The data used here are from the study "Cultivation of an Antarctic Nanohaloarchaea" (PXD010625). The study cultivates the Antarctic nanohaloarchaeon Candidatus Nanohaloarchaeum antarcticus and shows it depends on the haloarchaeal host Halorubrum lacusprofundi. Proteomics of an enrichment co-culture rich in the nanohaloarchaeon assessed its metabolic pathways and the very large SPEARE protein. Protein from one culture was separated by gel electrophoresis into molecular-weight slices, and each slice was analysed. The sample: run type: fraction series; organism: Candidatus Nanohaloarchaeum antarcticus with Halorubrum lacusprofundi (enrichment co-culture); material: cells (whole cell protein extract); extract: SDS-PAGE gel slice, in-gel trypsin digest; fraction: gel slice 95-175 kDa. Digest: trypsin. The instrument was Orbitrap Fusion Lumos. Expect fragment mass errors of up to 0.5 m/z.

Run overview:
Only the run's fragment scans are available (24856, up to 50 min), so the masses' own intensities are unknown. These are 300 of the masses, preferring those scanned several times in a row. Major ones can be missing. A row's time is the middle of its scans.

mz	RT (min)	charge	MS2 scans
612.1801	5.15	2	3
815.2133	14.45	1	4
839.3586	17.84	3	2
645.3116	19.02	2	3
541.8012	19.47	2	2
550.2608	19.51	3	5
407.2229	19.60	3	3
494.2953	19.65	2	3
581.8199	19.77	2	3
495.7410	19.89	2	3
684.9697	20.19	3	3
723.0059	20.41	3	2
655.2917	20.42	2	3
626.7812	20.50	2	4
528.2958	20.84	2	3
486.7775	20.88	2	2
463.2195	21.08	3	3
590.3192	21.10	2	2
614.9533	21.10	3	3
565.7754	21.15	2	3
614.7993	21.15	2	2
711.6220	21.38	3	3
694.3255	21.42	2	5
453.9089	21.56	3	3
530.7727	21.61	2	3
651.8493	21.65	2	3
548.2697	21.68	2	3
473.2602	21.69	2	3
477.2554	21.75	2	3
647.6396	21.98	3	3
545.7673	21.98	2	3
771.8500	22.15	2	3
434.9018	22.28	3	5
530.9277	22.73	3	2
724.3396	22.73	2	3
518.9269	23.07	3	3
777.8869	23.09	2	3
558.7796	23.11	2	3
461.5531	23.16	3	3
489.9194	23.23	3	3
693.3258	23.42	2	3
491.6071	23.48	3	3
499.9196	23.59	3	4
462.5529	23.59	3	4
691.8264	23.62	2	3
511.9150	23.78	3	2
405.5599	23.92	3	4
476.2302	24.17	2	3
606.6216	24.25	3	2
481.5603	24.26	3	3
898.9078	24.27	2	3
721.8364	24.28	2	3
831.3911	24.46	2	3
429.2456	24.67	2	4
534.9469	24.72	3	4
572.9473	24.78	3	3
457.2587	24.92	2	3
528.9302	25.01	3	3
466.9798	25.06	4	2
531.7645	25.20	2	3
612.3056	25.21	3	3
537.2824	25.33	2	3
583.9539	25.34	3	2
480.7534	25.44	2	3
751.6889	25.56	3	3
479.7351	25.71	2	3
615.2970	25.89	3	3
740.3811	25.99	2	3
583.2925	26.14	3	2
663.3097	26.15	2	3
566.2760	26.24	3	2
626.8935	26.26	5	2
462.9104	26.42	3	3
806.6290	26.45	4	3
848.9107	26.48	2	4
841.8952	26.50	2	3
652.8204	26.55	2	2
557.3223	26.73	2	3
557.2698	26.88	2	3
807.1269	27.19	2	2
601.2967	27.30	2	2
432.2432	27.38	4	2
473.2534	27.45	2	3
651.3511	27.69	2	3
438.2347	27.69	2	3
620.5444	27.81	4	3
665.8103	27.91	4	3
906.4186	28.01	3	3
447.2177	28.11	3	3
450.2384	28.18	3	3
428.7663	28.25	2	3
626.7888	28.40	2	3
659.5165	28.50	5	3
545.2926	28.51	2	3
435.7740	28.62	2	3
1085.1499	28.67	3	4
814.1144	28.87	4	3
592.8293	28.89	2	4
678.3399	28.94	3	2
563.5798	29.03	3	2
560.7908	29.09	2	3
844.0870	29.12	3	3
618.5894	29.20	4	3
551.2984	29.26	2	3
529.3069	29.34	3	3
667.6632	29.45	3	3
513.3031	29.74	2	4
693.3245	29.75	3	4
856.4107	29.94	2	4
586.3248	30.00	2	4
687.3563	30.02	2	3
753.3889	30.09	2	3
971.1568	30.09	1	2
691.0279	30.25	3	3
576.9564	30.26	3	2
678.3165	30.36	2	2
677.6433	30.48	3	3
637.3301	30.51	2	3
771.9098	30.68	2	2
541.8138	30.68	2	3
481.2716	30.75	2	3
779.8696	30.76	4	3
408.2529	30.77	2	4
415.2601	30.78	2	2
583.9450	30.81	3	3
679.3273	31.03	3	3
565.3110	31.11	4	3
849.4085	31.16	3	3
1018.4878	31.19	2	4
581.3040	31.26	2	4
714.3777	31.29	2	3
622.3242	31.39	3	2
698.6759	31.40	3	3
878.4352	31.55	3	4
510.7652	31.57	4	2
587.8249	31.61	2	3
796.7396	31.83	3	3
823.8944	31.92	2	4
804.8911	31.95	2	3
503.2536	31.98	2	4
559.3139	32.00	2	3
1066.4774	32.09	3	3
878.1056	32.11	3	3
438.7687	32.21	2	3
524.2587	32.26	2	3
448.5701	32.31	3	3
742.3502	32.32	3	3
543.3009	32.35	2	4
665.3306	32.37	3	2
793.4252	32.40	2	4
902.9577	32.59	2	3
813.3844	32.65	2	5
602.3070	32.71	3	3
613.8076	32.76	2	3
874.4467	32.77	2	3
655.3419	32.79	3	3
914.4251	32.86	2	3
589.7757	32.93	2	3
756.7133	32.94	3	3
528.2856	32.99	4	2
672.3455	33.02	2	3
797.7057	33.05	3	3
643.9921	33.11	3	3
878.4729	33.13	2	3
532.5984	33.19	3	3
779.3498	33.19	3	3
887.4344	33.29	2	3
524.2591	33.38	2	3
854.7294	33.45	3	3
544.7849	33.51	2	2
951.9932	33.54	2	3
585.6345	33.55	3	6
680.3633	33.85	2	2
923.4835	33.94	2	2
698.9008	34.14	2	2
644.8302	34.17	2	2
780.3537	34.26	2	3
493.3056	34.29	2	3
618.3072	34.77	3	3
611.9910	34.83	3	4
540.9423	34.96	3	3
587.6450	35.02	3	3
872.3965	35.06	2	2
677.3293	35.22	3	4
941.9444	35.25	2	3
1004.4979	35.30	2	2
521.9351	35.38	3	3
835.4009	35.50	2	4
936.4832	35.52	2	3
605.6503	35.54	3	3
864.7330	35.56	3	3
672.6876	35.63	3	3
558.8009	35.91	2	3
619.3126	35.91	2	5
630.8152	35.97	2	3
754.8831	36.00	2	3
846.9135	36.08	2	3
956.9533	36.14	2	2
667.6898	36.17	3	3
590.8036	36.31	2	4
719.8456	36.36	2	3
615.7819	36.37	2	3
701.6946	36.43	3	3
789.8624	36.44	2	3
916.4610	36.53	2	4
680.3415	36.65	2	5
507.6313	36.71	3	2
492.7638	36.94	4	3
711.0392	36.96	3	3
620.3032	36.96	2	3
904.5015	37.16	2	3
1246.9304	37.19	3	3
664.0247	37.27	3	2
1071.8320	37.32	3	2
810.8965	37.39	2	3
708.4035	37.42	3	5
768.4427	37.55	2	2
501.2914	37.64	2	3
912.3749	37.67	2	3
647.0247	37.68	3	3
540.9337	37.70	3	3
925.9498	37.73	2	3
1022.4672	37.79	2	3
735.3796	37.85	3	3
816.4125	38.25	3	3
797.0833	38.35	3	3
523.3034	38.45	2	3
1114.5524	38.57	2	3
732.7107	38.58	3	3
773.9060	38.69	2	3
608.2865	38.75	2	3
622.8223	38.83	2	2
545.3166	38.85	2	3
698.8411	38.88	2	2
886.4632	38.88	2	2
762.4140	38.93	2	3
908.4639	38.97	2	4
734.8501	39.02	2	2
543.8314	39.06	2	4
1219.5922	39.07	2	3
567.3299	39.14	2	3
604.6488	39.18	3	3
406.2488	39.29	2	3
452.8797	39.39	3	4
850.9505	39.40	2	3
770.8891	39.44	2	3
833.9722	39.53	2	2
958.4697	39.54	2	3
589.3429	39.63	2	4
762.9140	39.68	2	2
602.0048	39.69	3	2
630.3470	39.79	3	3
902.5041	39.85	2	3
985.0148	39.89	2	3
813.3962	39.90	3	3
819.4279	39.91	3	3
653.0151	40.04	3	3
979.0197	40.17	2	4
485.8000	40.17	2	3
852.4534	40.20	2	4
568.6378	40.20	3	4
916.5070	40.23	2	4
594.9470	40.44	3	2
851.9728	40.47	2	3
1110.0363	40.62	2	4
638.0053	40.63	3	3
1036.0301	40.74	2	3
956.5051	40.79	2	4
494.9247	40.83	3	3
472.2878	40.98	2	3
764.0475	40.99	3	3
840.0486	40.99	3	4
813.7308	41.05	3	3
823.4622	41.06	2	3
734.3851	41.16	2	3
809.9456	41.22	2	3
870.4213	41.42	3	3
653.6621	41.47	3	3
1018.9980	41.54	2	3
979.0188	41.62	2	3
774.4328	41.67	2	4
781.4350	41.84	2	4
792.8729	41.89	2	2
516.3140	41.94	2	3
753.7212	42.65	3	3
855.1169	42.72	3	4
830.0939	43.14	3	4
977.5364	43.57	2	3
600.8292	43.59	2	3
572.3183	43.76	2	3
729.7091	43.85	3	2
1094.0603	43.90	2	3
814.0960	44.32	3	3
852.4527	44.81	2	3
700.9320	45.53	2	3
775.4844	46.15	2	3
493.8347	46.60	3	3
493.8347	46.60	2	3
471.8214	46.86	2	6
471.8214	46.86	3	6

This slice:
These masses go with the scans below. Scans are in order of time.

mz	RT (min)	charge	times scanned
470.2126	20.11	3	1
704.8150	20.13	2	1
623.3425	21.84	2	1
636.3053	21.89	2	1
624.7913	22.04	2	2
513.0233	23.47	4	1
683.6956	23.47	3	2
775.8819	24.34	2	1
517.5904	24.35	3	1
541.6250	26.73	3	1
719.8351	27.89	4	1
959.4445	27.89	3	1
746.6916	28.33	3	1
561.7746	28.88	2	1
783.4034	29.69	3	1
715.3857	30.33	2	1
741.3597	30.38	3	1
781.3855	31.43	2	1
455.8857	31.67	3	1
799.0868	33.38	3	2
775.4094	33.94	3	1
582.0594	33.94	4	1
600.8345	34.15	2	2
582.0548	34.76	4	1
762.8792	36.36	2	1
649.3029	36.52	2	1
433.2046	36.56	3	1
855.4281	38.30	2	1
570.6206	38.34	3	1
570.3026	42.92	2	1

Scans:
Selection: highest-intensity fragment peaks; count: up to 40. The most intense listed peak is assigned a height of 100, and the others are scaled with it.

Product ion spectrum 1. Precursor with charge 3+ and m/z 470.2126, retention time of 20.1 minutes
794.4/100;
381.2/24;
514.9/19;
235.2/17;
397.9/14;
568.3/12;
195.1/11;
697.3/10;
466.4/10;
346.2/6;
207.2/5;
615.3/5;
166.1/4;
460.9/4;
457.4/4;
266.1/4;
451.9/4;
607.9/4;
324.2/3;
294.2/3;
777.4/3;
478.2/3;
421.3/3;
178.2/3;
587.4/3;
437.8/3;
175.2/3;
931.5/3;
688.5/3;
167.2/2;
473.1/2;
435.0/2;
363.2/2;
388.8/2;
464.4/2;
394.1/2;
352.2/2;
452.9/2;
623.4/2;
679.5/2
Proposed sequence: GHADPHPETYER
Confidence: firm, 99%
Peak labels: y1 = 175.2; b2 = 195.1; b3 = 266.1; b4-H2O = 363.2; b4 = 381.2; y6²⁺ = 397.9; b8²⁺ = 421.3; y7²⁺ = 466.4; b5 = 478.2; y8²⁺ = 514.9; y4 = 568.3; y10²⁺ = 607.9; b6 = 615.3; y5 = 697.3; y6 = 794.4; y7 = 931.5

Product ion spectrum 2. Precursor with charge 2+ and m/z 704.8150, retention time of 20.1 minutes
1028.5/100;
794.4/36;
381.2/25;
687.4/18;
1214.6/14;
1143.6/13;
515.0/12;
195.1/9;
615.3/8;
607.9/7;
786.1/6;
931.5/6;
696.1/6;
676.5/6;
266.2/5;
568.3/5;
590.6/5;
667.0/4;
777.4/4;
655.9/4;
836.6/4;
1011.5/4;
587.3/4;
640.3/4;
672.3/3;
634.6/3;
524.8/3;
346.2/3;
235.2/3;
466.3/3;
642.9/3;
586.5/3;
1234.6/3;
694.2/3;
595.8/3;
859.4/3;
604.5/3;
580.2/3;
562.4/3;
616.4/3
The same neutral mass as scan 1, in a different charge state and at about the same time. Shared peaks include that scan's b4, b6, y4, y6, y7, y7²⁺, y8²⁺ and y10²⁺.
Proposed sequence: GHADPHPETYER
Confidence: firm, 99%
Peak labels: b2 = 195.1; b3 = 266.2; b4 = 381.2; y7²⁺ = 466.3; y8²⁺ = 515.0; y4 = 568.3; a6 = 587.3; y10²⁺ = 607.9; b6 = 615.3; b6 M+1 = 616.4; y11²⁺ = 676.5; y6-NH3 = 777.4; y6 = 794.4; y7 = 931.5; y8-NH3 = 1011.5; y8 = 1028.5; y9 = 1143.6; y10 = 1214.6; b11 = 1234.6

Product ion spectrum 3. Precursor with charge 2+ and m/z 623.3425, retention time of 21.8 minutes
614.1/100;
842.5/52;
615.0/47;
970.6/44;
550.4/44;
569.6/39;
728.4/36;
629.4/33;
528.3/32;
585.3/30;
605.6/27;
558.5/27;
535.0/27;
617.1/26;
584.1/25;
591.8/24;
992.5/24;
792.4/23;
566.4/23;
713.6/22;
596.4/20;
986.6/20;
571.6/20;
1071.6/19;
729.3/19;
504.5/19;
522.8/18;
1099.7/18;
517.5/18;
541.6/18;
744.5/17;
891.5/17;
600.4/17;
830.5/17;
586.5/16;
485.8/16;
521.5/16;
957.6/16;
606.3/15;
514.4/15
Proposed sequence: unassigned

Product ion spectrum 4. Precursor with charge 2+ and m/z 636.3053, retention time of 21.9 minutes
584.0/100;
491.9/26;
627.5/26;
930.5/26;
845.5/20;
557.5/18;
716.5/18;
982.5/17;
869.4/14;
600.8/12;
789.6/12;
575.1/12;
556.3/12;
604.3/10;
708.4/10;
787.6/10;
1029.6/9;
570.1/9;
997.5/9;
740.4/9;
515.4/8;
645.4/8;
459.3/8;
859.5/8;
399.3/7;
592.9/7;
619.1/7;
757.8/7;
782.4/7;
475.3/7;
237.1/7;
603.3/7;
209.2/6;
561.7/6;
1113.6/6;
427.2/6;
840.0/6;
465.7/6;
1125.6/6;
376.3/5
Proposed sequence: SAMHEALEQQK
Confidence: firm, 99%
Peak labels: a4 = 399.3; b4 = 427.2; y8²⁺ = 491.9; b5 = 556.3; y9²⁺ = 557.5; y10-H2O²⁺ = 584.0; y10²⁺ = 592.9; precursor-H2O²⁺ = 627.5; y5 = 645.4; y6 = 716.5; b7 = 740.4; y7 = 845.5; b8 = 869.4; y8 = 982.5; b9 = 997.5; y9 = 1113.6; b10 = 1125.6

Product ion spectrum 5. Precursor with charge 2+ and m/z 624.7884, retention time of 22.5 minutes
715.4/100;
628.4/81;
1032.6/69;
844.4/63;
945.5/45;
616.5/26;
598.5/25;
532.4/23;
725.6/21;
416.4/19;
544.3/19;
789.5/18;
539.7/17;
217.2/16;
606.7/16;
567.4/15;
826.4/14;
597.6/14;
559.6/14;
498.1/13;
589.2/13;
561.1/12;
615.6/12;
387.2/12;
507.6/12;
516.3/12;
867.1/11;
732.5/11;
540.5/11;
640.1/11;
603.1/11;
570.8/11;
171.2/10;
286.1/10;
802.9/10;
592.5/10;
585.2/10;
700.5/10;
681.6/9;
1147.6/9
Proposed sequence: TDSTESPDLQR
Confidence: firm, 99%
Peak labels: b2 = 217.2; b4-H2O = 387.2; y3 = 416.4; b5-H2O = 516.3; y5 = 628.4; y6 = 715.4; y7 = 844.4; y8 = 945.5; y9 = 1032.6; y10 = 1147.6

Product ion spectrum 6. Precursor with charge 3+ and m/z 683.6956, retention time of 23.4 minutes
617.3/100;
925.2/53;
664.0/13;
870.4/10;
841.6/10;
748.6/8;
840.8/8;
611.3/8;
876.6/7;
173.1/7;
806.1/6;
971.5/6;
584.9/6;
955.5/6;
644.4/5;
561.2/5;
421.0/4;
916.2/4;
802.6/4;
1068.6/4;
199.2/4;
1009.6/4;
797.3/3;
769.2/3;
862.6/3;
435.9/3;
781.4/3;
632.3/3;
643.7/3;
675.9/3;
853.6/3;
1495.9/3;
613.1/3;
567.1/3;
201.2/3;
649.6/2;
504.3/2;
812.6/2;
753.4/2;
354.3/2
Proposed sequence: TVPAGKGEQIIDAHKEEAR
Confidence: firm, 99%
Peak labels: a2 = 173.1; b2 = 201.2; y7²⁺ = 421.0; y4 = 504.3; y15³⁺ = 561.2; y16³⁺ = 584.9; b7 = 611.3; y17³⁺ = 617.3; y5 = 632.3; y13²⁺ = 748.6; y14²⁺ = 812.6; y15²⁺ = 840.8; y16²⁺ = 876.6; y17-H2O²⁺ = 916.2; y17²⁺ = 925.2; y8 = 955.5; y9 = 1068.6; y13 = 1495.9

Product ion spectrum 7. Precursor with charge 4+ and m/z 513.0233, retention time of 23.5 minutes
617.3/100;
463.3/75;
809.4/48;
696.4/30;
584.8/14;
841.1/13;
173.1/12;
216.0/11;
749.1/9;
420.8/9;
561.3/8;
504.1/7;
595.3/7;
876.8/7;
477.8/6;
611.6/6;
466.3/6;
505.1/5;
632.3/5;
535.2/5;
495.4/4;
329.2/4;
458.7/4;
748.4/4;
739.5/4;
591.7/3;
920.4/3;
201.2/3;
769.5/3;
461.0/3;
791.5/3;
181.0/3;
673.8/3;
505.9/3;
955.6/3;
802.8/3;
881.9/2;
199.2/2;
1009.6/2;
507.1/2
Same neutral mass as scan 6, in a different charge state and at about the same time. The peaks in common include scan 6's y4, y5, y7²⁺, y8, y13²⁺, y15²⁺, y16³⁺ and y17³⁺.
Proposed sequence: TVPAGKGEQIIDAHKEEAR
Confidence: firm, 99%
Peak labels: a2 = 173.1; b2 = 201.2; y7²⁺ = 420.8; y4 = 504.1; y16³⁺ = 584.8; y17³⁺ = 617.3; y5 = 632.3; y13²⁺ = 748.4; y6 = 769.5; y15²⁺ = 841.1; y8 = 955.6

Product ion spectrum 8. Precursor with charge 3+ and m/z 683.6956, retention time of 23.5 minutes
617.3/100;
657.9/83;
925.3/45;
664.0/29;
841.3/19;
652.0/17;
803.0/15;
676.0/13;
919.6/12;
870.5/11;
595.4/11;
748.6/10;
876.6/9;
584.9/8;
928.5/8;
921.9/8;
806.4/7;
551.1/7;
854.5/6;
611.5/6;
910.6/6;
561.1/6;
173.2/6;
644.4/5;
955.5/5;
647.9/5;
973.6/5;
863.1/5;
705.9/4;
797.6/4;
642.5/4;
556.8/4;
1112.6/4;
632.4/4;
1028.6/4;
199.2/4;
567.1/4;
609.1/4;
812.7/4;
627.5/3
The same precursor as scan 6 and at about the same time. Recurring here: that scan's y13²⁺, y14²⁺, y15²⁺, y15³⁺, y16²⁺, y16³⁺, y17²⁺ and y17³⁺.
Proposed sequence: TVPAGKGEQIIDAHKEEAR
Confidence: good, 90%
Peak labels: a2 = 173.2; y15³⁺ = 561.1; y16³⁺ = 584.9; b7 = 611.5; y17³⁺ = 617.3; y5 = 632.4; y13²⁺ = 748.6; y14²⁺ = 812.7; y15²⁺ = 841.3; y16²⁺ = 876.6; y17²⁺ = 925.3; y8 = 955.5

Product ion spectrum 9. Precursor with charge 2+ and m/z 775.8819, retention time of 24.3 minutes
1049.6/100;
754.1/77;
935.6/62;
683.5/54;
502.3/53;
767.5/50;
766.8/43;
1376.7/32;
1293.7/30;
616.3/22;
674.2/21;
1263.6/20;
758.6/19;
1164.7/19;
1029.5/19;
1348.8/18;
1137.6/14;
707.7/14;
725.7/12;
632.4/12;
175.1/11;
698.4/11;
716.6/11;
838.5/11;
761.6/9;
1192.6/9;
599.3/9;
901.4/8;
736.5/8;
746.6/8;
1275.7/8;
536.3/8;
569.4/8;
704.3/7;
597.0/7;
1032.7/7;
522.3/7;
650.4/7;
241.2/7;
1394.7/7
Proposed sequence: TREDNPSTQYALR
Confidence: firm, 99%
Peak labels: y1 = 175.1; b2-NH3 = 241.2; b4 = 502.3; y4 = 522.3; b10²⁺ = 597.0; b5-NH3 = 599.3; b5 = 616.3; y5-H2O = 632.4; y5 = 650.4; y12-H2O²⁺ = 716.6; y12²⁺ = 725.7; precursor-H2O²⁺ = 766.8; y7 = 838.5; b8 = 901.4; y8 = 935.6; b9 = 1029.5; y9-NH3 = 1032.7; y9 = 1049.6; y10 = 1164.7; b10 = 1192.6; b11 = 1263.6; y11-H2O = 1275.7; y11 = 1293.7; a12 = 1348.8; b12 = 1376.7

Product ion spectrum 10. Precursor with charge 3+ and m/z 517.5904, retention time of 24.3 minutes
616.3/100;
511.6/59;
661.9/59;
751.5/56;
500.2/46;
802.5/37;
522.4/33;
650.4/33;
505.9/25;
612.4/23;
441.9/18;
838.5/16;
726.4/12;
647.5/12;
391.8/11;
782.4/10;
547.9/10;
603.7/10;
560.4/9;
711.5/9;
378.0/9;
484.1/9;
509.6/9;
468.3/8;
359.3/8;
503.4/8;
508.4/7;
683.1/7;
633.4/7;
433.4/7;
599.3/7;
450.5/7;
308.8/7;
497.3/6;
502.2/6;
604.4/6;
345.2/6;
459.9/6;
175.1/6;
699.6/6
The same neutral mass as scan 9, in a different charge state and at about the same time. The peaks in common include scan 9's b4, b5, y1, y4, y5 and y7.
Proposed sequence: TREDNPSTQYALR
Confidence: firm, 99%
Peak labels: y1 = 175.1; b5²⁺ = 308.8; y3 = 359.3; b7-H2O²⁺ = 391.8; y8²⁺ = 468.3; y12³⁺ or b4-H2O = 484.1; b4 = 502.2; precursor-H2O³⁺ = 511.6; y4 = 522.4; b5-NH3 = 599.3; b5 = 616.3; y5-NH3 = 633.4; y11²⁺ = 647.5; y5 = 650.4; y6 = 751.5; b7-H2O = 782.4; y7 = 838.5

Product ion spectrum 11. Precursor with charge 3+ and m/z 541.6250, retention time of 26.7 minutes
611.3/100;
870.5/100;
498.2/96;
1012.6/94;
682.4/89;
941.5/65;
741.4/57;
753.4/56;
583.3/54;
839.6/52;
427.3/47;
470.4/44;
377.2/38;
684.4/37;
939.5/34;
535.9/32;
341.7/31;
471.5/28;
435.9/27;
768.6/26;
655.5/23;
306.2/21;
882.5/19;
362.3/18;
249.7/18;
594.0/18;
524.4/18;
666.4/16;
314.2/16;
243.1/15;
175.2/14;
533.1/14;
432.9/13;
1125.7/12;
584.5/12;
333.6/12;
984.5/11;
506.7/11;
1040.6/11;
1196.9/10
Proposed sequence: unidentified

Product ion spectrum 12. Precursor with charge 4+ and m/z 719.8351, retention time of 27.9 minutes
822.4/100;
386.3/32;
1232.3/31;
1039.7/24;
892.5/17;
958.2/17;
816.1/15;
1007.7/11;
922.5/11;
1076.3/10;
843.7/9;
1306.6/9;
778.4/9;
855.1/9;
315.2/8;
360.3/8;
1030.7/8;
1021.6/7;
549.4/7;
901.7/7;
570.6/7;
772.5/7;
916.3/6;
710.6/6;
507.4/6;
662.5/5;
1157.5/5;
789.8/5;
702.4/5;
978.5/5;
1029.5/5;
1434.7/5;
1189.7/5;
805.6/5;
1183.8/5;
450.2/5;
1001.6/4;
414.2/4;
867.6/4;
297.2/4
Proposed sequence: ISNVPGSAHVIDEDGLDQHNYNDPNR
Confidence: firm, 99%
Peak labels: b3-H2O = 297.2; b3 = 315.2; y3 = 386.3; b4 = 414.2; b19³⁺ = 662.5; y6 = 778.4; y22-H2O³⁺ or y22-NH3³⁺ = 816.1; y14²⁺ = 843.7; y23³⁺ = 855.1; y7 = 892.5; y16²⁺ = 958.2; y17²⁺ = 1007.7; y8 = 1029.5; y18²⁺ = 1076.3; y9 = 1157.5; y21²⁺ = 1183.8; y22²⁺ = 1232.3; b14 = 1434.7

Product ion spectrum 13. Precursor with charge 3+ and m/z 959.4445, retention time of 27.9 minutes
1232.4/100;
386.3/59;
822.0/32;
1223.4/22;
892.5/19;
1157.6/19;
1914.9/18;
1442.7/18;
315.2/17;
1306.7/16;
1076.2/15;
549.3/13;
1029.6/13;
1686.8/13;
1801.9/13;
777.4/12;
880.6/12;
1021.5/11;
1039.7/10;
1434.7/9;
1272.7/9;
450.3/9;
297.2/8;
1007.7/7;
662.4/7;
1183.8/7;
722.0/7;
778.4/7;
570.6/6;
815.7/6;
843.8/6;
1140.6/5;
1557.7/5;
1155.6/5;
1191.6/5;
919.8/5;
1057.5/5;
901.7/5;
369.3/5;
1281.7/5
The same neutral mass as scan 12, at another charge and at about the same time. Shared peaks include that scan's y3, y7, y8, y9, y17²⁺, y18²⁺, y21²⁺ and y22²⁺.
Proposed sequence: ISNVPGSAHVIDEDGLDQHNYNDPNR
Confidence: firm, 99%
Peak labels: b3-H2O = 297.2; b3 = 315.2; y3-NH3 = 369.3; y3 = 386.3; b19³⁺ = 662.4; y12²⁺ = 722.0; y22³⁺ = 822.0; y7 = 892.5; y17²⁺ = 1007.7; y8 = 1029.6; y18²⁺ = 1076.2; y9-NH3 = 1140.6; y9 = 1157.6; y21²⁺ = 1183.8; y22-H2O²⁺ = 1223.4; y22²⁺ = 1232.4; y10 = 1272.7; y23²⁺ = 1281.7; b14 = 1434.7; y12 = 1442.7; y13 = 1557.7; y14 = 1686.8; y15 = 1801.9; y16 = 1914.9

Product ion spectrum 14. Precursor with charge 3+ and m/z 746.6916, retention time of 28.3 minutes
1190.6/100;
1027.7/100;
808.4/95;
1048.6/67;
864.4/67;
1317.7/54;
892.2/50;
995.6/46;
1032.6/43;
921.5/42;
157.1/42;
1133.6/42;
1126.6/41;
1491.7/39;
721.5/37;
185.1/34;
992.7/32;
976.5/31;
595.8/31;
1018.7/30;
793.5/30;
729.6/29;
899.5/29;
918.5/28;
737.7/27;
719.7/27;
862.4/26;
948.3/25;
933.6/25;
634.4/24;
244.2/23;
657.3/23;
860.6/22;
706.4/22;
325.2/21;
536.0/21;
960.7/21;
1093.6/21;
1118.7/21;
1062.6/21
Proposed sequence: AIASIYKGEDPGDLSSM(+15.99)ENPK
Confidence: firm, 99%
Peak labels: a2 = 157.1; b2 = 185.1; y2 = 244.2; b4-H2O = 325.2; y11²⁺ = 595.8; y5 = 634.4; y6 = 721.5; b7-H2O = 729.6; y7 = 808.4; y16²⁺ = 892.2; y8 = 921.5; b9 = 933.6; y17²⁺ = 948.3; y19²⁺ = 1027.7; b10 = 1048.6; y10 = 1093.6; y11 = 1190.6; b13 = 1317.7; y14 = 1491.7

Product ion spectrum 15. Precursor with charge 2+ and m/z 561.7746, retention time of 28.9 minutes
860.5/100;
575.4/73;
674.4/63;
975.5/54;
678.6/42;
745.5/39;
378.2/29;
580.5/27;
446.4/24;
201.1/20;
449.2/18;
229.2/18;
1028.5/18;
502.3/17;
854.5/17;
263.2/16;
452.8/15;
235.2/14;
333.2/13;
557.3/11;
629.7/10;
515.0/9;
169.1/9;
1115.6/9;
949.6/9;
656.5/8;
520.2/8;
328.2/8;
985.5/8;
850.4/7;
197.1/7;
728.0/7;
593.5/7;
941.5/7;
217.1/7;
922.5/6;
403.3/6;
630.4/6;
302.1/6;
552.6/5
Proposed sequence: FDDAVELGTR
Confidence: firm, 99%
Peak labels: a2 = 235.2; b2 = 263.2; y3 = 333.2; b3 = 378.2; y4 = 446.4; b4 = 449.2; y5-H2O = 557.3; y5 = 575.4; y6 = 674.4; y7 = 745.5; y8 = 860.5; y9 = 975.5

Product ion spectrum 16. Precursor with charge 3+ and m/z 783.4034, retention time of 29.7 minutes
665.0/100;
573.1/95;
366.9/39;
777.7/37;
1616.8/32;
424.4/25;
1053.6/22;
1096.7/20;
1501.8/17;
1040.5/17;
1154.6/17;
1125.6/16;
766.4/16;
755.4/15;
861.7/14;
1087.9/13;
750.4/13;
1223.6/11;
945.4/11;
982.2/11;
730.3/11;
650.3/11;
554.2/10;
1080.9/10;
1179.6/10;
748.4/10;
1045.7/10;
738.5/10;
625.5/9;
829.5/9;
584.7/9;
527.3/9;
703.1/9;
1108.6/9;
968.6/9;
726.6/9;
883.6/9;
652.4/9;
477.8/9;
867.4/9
Proposed sequence: VAADLREAGVAVAYDDSGSIGRR
Confidence: good, 90%
Peak labels: y7²⁺ = 366.9; y8²⁺ = 424.4; b11²⁺ = 527.3; y19³⁺ = 665.0; y20³⁺ = 703.1; b7-NH3 = 738.5; y22³⁺ = 750.4; b7 = 755.4; precursor-H2O³⁺ = 777.7; y8-H2O = 829.5; b9 = 883.6; b11 = 1053.6; b22²⁺ = 1087.9; y10-NH3 = 1108.6; y10 = 1125.6; b13 = 1223.6; b15 = 1501.8; b16 = 1616.8

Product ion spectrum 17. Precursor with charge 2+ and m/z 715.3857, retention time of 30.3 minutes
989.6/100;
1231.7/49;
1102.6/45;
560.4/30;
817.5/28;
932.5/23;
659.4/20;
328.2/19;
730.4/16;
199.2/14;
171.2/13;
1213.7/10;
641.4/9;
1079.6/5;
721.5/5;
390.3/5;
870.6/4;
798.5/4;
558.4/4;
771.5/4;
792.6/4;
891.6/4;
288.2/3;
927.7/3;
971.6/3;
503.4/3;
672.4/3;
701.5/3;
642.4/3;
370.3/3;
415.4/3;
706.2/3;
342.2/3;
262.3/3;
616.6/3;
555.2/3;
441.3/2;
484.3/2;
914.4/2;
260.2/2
Proposed sequence: VVELGDSAVGLQSR
Confidence: firm, 99%
Peak labels: a2 = 171.2; b2 = 199.2; y2 = 262.3; b3 = 328.2; y3 = 390.3; b4 = 441.3; y4 = 503.4; y5 = 560.4; y6-H2O = 641.4; y6 = 659.4; a7 = 672.4; y7 = 730.4; b8 = 771.5; y8 = 817.5; b9 = 870.6; b10 = 927.7; y9 = 932.5; y10-H2O = 971.6; y10 = 989.6; y11 = 1102.6; y12-H2O = 1213.7; y12 = 1231.7

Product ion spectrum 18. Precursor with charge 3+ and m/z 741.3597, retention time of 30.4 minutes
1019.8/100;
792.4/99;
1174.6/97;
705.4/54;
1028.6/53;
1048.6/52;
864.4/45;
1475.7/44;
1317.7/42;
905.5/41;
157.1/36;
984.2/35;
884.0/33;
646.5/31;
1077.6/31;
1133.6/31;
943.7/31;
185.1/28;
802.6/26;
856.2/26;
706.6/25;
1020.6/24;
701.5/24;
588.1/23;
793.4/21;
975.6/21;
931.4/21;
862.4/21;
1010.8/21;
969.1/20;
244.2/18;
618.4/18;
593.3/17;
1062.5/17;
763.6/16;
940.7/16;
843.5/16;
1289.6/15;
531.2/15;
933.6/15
Relative to scan 14, the neutral mass is about 16.00 Da lighter. Recurring here: scan 14's b2, b9, b10, b13 and y2. Shifted by that mass: that scan's y5 to 618.4, y6 to 705.4, y7 to 792.4, y8 to 905.5, y10 to 1077.6.
Proposed sequence: AIASIYKGEDPGDLSSMENPK
Confidence: firm, 99%
Peak labels: a2 = 157.1; b2 = 185.1; y2 = 244.2; y11²⁺ = 588.1; y5 = 618.4; y6 = 705.4; y6 M+1 = 706.6; y7 = 792.4; y7 M+1 = 793.4; y15²⁺ = 802.6; y16²⁺ = 884.0; y8 = 905.5; y17-H2O²⁺ = 931.4; b9 = 933.6; y17²⁺ = 940.7; y18²⁺ = 984.2; y19-H2O²⁺ = 1010.8; y19²⁺ = 1019.8; b10 = 1048.6; y10 = 1077.6; y11 = 1174.6; y12 = 1289.6; b13 = 1317.7; y14 = 1475.7

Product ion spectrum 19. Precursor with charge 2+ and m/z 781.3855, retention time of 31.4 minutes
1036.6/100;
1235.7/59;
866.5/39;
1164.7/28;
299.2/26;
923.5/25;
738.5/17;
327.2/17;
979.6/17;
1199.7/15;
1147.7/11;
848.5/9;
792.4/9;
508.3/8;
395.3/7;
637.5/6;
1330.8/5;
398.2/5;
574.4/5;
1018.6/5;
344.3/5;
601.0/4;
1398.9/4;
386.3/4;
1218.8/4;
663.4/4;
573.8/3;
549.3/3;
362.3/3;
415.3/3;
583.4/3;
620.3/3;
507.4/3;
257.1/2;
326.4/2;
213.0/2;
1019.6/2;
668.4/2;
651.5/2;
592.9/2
Proposed sequence: YYAQGIQTELGYR
Confidence: firm, 99%
Peak labels: a2 = 299.2; b2 = 327.2; y3 = 395.3; b3 = 398.2; y4 or b4-H2O = 508.3; b5 = 583.4; y5-NH3 = 620.3; y5 = 637.5; a6 = 668.4; y6 = 738.5; y7-H2O = 848.5; y7 = 866.5; y8 = 979.6; y9-H2O = 1018.6; y9 = 1036.6; y10-NH3 = 1147.7; y10 = 1164.7; y11 = 1235.7; y12 = 1398.9

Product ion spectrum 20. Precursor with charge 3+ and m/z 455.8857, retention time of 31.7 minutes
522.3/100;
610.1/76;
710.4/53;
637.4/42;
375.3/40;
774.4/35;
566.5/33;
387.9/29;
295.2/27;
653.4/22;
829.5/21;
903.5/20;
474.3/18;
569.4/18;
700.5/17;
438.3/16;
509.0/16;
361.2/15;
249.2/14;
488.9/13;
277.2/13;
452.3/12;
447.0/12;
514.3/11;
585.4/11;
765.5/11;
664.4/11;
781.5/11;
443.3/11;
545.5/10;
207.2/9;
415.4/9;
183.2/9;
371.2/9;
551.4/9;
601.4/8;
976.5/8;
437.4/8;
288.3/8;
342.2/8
Proposed sequence: FSDLEHYLGER
Confidence: firm, 99%
Peak labels: a2 = 207.2; y3 = 361.2; y6²⁺ = 387.9; y7-H2O²⁺ = 443.3; b7²⁺ = 447.0; y7²⁺ = 452.3; y4 = 474.3; y8²⁺ = 509.0; y9²⁺ = 566.5; y10²⁺ = 610.1; y5 = 637.4; y6 = 774.4; y7 = 903.5

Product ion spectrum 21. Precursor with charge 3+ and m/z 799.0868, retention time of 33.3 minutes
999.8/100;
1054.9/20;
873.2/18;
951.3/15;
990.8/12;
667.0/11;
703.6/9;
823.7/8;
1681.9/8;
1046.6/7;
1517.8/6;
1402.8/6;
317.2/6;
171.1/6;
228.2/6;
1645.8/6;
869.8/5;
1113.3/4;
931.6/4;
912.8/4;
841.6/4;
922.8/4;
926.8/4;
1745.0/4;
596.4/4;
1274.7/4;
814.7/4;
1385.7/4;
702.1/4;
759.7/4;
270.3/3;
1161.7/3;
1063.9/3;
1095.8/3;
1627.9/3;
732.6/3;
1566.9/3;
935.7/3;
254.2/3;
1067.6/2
Proposed sequence: AVVQPGVVQDQLDDRLTEDGLK
Confidence: firm, 99%
Peak labels: b2 = 171.1; b3 = 270.3; y3 = 317.2; y12²⁺ = 702.1; y19-H2O³⁺ = 703.6; y13²⁺ = 759.7; y14²⁺ = 823.7; y15²⁺ = 873.2; y16²⁺ = 922.8; y8 = 931.6; y17²⁺ = 951.3; y18-H2O²⁺ = 990.8; y18²⁺ = 999.8; y9 = 1046.6; y19-H2O²⁺ = 1054.9; y19²⁺ = 1063.9; y20²⁺ = 1113.3; y10 = 1161.7; y11 = 1274.7; y12-NH3 = 1385.7; y12 = 1402.8; y13 = 1517.8; y14-H2O = 1627.9; y14 = 1645.8; y15 = 1745.0

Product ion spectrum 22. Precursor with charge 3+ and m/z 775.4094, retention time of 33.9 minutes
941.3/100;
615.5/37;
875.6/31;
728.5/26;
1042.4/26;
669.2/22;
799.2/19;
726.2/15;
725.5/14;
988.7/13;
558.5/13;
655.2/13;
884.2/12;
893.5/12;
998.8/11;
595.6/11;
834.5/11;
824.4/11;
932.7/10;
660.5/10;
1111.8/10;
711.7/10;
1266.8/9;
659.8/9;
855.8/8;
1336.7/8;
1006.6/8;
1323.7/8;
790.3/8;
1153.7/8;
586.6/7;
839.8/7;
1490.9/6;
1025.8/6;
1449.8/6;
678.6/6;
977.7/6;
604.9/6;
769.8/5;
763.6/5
Proposed sequence: AGLSDPHRPNGSFLFLGPTGVGK
Confidence: firm, 99%
Peak labels: y6 = 558.5; b12-H2O²⁺ = 586.6; b12²⁺ = 595.6; y7 = 615.5; b13²⁺ = 669.2; b7 = 678.6; b14²⁺ = 725.5; y8 = 728.5; precursor-H2O³⁺ = 769.8; b15²⁺ = 799.2; y16²⁺ = 824.4; b8 = 834.5; b16²⁺ = 855.8; y9 = 875.6; b17²⁺ = 884.2; b18²⁺ = 932.7; y18²⁺ = 941.3; y10 = 988.7; y19²⁺ = 998.8; y20²⁺ = 1042.4; b13 = 1336.7; b14 = 1449.8; y15 = 1490.9

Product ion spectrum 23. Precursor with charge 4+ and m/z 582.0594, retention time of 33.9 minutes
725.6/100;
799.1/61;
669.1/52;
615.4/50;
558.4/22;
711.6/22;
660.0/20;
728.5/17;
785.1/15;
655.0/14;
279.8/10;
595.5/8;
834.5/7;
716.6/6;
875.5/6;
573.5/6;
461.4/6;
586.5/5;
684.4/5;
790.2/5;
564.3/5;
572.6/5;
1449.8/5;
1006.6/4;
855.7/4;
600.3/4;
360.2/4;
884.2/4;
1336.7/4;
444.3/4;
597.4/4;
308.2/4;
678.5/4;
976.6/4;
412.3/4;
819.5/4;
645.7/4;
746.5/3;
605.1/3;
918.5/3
Proposed sequence: AGLSDPHRPNGSFLFLGPTGVGK as its M+1 isotope
Confidence: firm, 98%
Peak labels: y6²⁺ = 279.8; y7²⁺ = 308.2; y4 = 360.2; y5 = 461.4; y6 = 558.4; b12-H2O²⁺ = 586.5; b12²⁺ = 595.5; y7-H2O = 597.4; y7 = 615.4; b13-H2O²⁺ = 660.0; b13²⁺ = 669.1; y8-NH3 = 711.6; b14-H2O²⁺ = 716.6; b14²⁺ = 725.6; y8 = 728.5; b15²⁺ = 799.1; b8 = 834.5; b16²⁺ = 855.7; y9 = 875.5; b13 = 1336.7; b14 = 1449.8

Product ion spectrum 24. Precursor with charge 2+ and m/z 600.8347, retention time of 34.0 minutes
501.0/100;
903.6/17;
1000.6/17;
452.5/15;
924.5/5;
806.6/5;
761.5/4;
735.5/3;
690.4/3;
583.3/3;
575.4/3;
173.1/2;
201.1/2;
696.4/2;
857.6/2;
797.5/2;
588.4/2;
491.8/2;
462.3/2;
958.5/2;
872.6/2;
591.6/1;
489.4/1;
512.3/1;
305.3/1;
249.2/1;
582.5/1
Proposed sequence: AEPPAFVALTGK
Confidence: firm, 98%
Peak labels: a2 = 173.1; b2 = 201.1; y3 = 305.3; y9²⁺ = 452.5; y5 = 489.4; y10²⁺ = 501.0; y7 = 735.5; y8 = 806.6; y9 = 903.6; y10 = 1000.6

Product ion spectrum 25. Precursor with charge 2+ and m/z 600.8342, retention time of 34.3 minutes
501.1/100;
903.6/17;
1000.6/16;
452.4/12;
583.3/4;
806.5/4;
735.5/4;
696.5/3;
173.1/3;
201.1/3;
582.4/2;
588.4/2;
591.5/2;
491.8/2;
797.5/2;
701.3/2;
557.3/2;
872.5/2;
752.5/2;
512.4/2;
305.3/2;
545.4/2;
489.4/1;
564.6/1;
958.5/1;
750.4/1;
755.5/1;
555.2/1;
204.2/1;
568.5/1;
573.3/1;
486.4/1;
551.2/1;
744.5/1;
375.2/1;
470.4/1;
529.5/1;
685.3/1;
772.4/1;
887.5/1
Same precursor as scan 24 and at about the same time. The peaks in common include scan 24's b2, y7, y8, y9, y9²⁺, y10 and y10²⁺.
Proposed sequence: AEPPAFVALTGK
Confidence: firm, 98%
Peak labels: a2 = 173.1; b2 = 201.1; y9²⁺ = 452.4; y10²⁺ = 501.1; y6 = 588.4; y7 = 735.5; y8 = 806.5; y9 = 903.6; y10 = 1000.6

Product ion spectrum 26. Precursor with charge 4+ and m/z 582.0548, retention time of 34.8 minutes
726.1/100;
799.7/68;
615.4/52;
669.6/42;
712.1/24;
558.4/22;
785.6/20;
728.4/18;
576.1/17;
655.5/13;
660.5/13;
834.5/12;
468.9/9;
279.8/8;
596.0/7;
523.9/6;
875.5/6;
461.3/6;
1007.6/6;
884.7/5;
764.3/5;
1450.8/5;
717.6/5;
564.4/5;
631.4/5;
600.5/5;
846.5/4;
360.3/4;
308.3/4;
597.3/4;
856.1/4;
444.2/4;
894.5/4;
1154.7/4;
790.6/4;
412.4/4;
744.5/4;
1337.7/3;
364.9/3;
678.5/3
Against scan 22, the neutral mass is about 0.98 Da heavier. Shared peaks include that scan's b8, b13²⁺, b15²⁺, b16²⁺, y6, y7, y8 and y9.
Proposed sequence: AGLSDPHRPN(+0.98)GSFLFLGPTGVGK
Confidence: good, 95%
Peak labels: y6²⁺ = 279.8; y7²⁺ = 308.3; y4 = 360.3; y8²⁺ = 364.9; b5 = 444.2; y5 = 461.3; b10²⁺ = 523.9; y6 = 558.4; y7-H2O = 597.3; y7 = 615.4; y13-H2O²⁺ = 631.4; b13²⁺ = 669.6; b7 = 678.5; b14²⁺ = 726.1; y8 = 728.4; b15-H2O²⁺ = 790.6; b15²⁺ = 799.7; b8 = 834.5; b16²⁺ = 856.1; y9 = 875.5; b13 = 1337.7; b14 = 1450.8

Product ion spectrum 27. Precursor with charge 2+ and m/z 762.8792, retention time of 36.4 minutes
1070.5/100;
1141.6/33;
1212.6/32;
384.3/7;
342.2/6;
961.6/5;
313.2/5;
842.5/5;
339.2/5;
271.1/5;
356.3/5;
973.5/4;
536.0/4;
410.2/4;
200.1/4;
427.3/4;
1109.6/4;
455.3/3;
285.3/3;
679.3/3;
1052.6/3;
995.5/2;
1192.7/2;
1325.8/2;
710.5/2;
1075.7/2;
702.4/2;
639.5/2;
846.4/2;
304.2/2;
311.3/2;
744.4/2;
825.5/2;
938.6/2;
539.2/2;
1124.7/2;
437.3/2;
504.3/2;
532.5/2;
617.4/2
Proposed sequence: AGALAAPMYFVEER
Confidence: firm, 99%
Peak labels: b3 = 200.1; a4 = 285.3; y2 = 304.2; b4 = 313.2; a5 = 356.3; b5 = 384.3; a6 = 427.3; b6-H2O = 437.3; b6 = 455.3; y8²⁺ = 536.0; y5 = 679.3; y6 = 842.5; b9 = 846.4; y7 = 973.5; y8-H2O = 1052.6; y8 = 1070.5; y9 = 1141.6; y10 = 1212.6

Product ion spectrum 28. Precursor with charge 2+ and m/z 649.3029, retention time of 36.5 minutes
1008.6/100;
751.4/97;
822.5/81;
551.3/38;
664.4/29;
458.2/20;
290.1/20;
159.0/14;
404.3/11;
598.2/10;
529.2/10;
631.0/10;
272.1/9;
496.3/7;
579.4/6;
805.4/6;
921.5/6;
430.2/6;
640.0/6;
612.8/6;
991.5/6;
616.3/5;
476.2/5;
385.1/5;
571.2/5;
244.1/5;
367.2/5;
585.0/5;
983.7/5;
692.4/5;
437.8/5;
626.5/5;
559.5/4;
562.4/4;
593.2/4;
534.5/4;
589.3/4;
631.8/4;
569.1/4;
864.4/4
Proposed sequence: EC(+57.02)WASLFTQR
Confidence: firm, 99%
Peak labels: imm(W) = 159.0; b2-H2O = 272.1; b2 = 290.1; y3 = 404.3; b3-H2O = 458.2; b3 = 476.2; b4-H2O = 529.2; y4 = 551.3; y9²⁺ = 585.0; b5-H2O = 616.3; y5 = 664.4; y6 = 751.4; y7-NH3 = 805.4; y7 = 822.5; y8-NH3 = 991.5; y8 = 1008.6

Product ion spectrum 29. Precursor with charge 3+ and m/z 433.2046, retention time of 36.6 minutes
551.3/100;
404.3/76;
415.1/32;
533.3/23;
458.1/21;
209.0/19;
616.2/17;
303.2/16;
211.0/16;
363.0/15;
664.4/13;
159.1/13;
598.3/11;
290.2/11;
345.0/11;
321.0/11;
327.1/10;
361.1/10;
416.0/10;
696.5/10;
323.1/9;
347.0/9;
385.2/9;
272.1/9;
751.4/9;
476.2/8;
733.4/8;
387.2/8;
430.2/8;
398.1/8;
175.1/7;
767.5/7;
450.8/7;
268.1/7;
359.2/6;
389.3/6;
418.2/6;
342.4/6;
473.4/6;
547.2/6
Same neutral mass as scan 28, at another charge and at about the same time. The peaks in common include scan 28's b2, b3, y3, y4, y5 and y6.
Proposed sequence: EC(+57.02)WASLFTQR
Confidence: firm, 99%
Peak labels: imm(W) = 159.1; y1 = 175.1; b2-H2O = 272.1; b2 = 290.2; y2 = 303.2; y3-NH3 = 387.2; y3 = 404.3; b3-H2O = 458.1; b3 = 476.2; y4-H2O = 533.3; b4 = 547.2; y4 = 551.3; b5-H2O = 616.2; y5 = 664.4; y6-H2O = 733.4; y6 = 751.4

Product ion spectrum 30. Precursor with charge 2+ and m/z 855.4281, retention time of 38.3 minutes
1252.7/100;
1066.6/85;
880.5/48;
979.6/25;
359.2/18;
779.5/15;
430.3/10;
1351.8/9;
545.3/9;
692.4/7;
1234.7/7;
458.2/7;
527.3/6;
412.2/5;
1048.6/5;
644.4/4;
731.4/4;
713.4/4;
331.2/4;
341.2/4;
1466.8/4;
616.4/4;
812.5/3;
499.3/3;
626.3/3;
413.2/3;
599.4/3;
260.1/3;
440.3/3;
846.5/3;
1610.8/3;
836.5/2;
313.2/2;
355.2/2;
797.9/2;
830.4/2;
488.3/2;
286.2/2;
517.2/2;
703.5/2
Proposed sequence: VGSDVWSVTSFGELAR
Confidence: firm, 99%
Peak labels: a4 = 331.2; b4-H2O = 341.2; b4 = 359.2; a5 = 430.3; b5-H2O = 440.3; b5 = 458.2; y4 = 488.3; y5-H2O = 527.3; y5 = 545.3; a6 = 616.4; b6-H2O = 626.3; b6 = 644.4; y6 = 692.4; a7 = 703.5; b7-H2O = 713.4; b7 = 731.4; y7 = 779.5; b8-H2O = 812.5; b8 = 830.4; precursor-H2O²⁺ = 846.5; y8 = 880.5; y9 = 979.6; y10-H2O = 1048.6; y10 = 1066.6; y11-H2O = 1234.7; y11 = 1252.7; y12 = 1351.8; y13 = 1466.8; y15 = 1610.8

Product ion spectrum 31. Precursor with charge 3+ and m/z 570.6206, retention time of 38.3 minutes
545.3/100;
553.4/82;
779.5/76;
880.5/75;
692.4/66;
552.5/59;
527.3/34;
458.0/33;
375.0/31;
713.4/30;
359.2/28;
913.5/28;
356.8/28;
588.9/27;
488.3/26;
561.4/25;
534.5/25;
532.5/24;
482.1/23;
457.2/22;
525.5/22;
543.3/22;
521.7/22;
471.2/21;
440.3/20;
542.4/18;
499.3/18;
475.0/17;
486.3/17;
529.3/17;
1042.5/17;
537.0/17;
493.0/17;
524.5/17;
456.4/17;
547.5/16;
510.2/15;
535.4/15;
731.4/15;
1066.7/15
The same neutral mass as scan 30, in a different charge state and at about the same time. The peaks in common include scan 30's b7, y4, y5, y6, y7, y8 and y10.
Proposed sequence: VGSDVWSVTSFGELAR
Confidence: firm, 99%
Peak labels: y3 or b4 = 359.2; y4 = 488.3; y5-H2O = 527.3; y5 = 545.3; y6 = 692.4; b7-H2O = 713.4; b7 = 731.4; y7 = 779.5; y8 = 880.5; b9-H2O = 913.5; y10 = 1066.7

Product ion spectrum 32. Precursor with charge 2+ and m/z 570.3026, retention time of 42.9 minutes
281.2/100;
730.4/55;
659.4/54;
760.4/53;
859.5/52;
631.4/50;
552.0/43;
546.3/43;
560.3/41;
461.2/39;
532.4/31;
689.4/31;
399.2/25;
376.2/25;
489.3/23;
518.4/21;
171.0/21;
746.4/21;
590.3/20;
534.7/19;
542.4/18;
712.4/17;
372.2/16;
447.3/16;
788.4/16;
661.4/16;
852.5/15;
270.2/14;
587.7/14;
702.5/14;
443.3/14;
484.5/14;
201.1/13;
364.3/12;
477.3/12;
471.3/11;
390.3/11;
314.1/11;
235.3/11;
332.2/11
Proposed sequence: AVVEFLAEYV
Confidence: good, 95%
Peak labels: b2 = 171.0; b3 = 270.2; y2 = 281.2; b4 = 399.2; b5 = 546.3; b6 = 659.4; b7-H2O = 712.4; b7 = 730.4; b8 = 859.5

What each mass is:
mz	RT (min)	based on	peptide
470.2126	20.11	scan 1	GHADPHPETYER
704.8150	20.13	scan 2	GHADPHPETYER
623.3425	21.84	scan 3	unlabelled
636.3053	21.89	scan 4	SAMHEALEQQK
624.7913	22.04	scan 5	TDSTESPDLQR
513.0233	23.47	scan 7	TVPAGKGEQIIDAHKEEAR
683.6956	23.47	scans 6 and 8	TVPAGKGEQIIDAHKEEAR
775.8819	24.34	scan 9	TREDNPSTQYALR
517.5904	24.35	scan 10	TREDNPSTQYALR
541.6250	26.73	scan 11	unlabelled
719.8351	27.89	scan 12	ISNVPGSAHVIDEDGLDQHNYNDPNR
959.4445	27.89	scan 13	ISNVPGSAHVIDEDGLDQHNYNDPNR
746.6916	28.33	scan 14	AIASIYKGEDPGDLSSM(+15.99)ENPK
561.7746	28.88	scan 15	FDDAVELGTR
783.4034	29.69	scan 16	VAADLREAGVAVAYDDSGSIGRR
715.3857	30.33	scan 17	VVELGDSAVGLQSR
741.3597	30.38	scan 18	AIASIYKGEDPGDLSSMENPK
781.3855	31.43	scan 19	YYAQGIQTELGYR
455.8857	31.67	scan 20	FSDLEHYLGER
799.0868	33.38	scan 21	AVVQPGVVQDQLDDRLTEDGLK
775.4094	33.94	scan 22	AGLSDPHRPNGSFLFLGPTGVGK
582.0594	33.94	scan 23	AGLSDPHRPNGSFLFLGPTGVGK as its M+1 isotope
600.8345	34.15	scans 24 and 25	AEPPAFVALTGK
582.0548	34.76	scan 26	AGLSDPHRPN(+0.98)GSFLFLGPTGVGK
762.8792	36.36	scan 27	AGALAAPMYFVEER
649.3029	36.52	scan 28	EC(+57.02)WASLFTQR
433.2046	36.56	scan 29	EC(+57.02)WASLFTQR
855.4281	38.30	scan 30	VGSDVWSVTSFGELAR
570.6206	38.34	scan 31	VGSDVWSVTSFGELAR
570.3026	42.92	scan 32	AVVEFLAEYV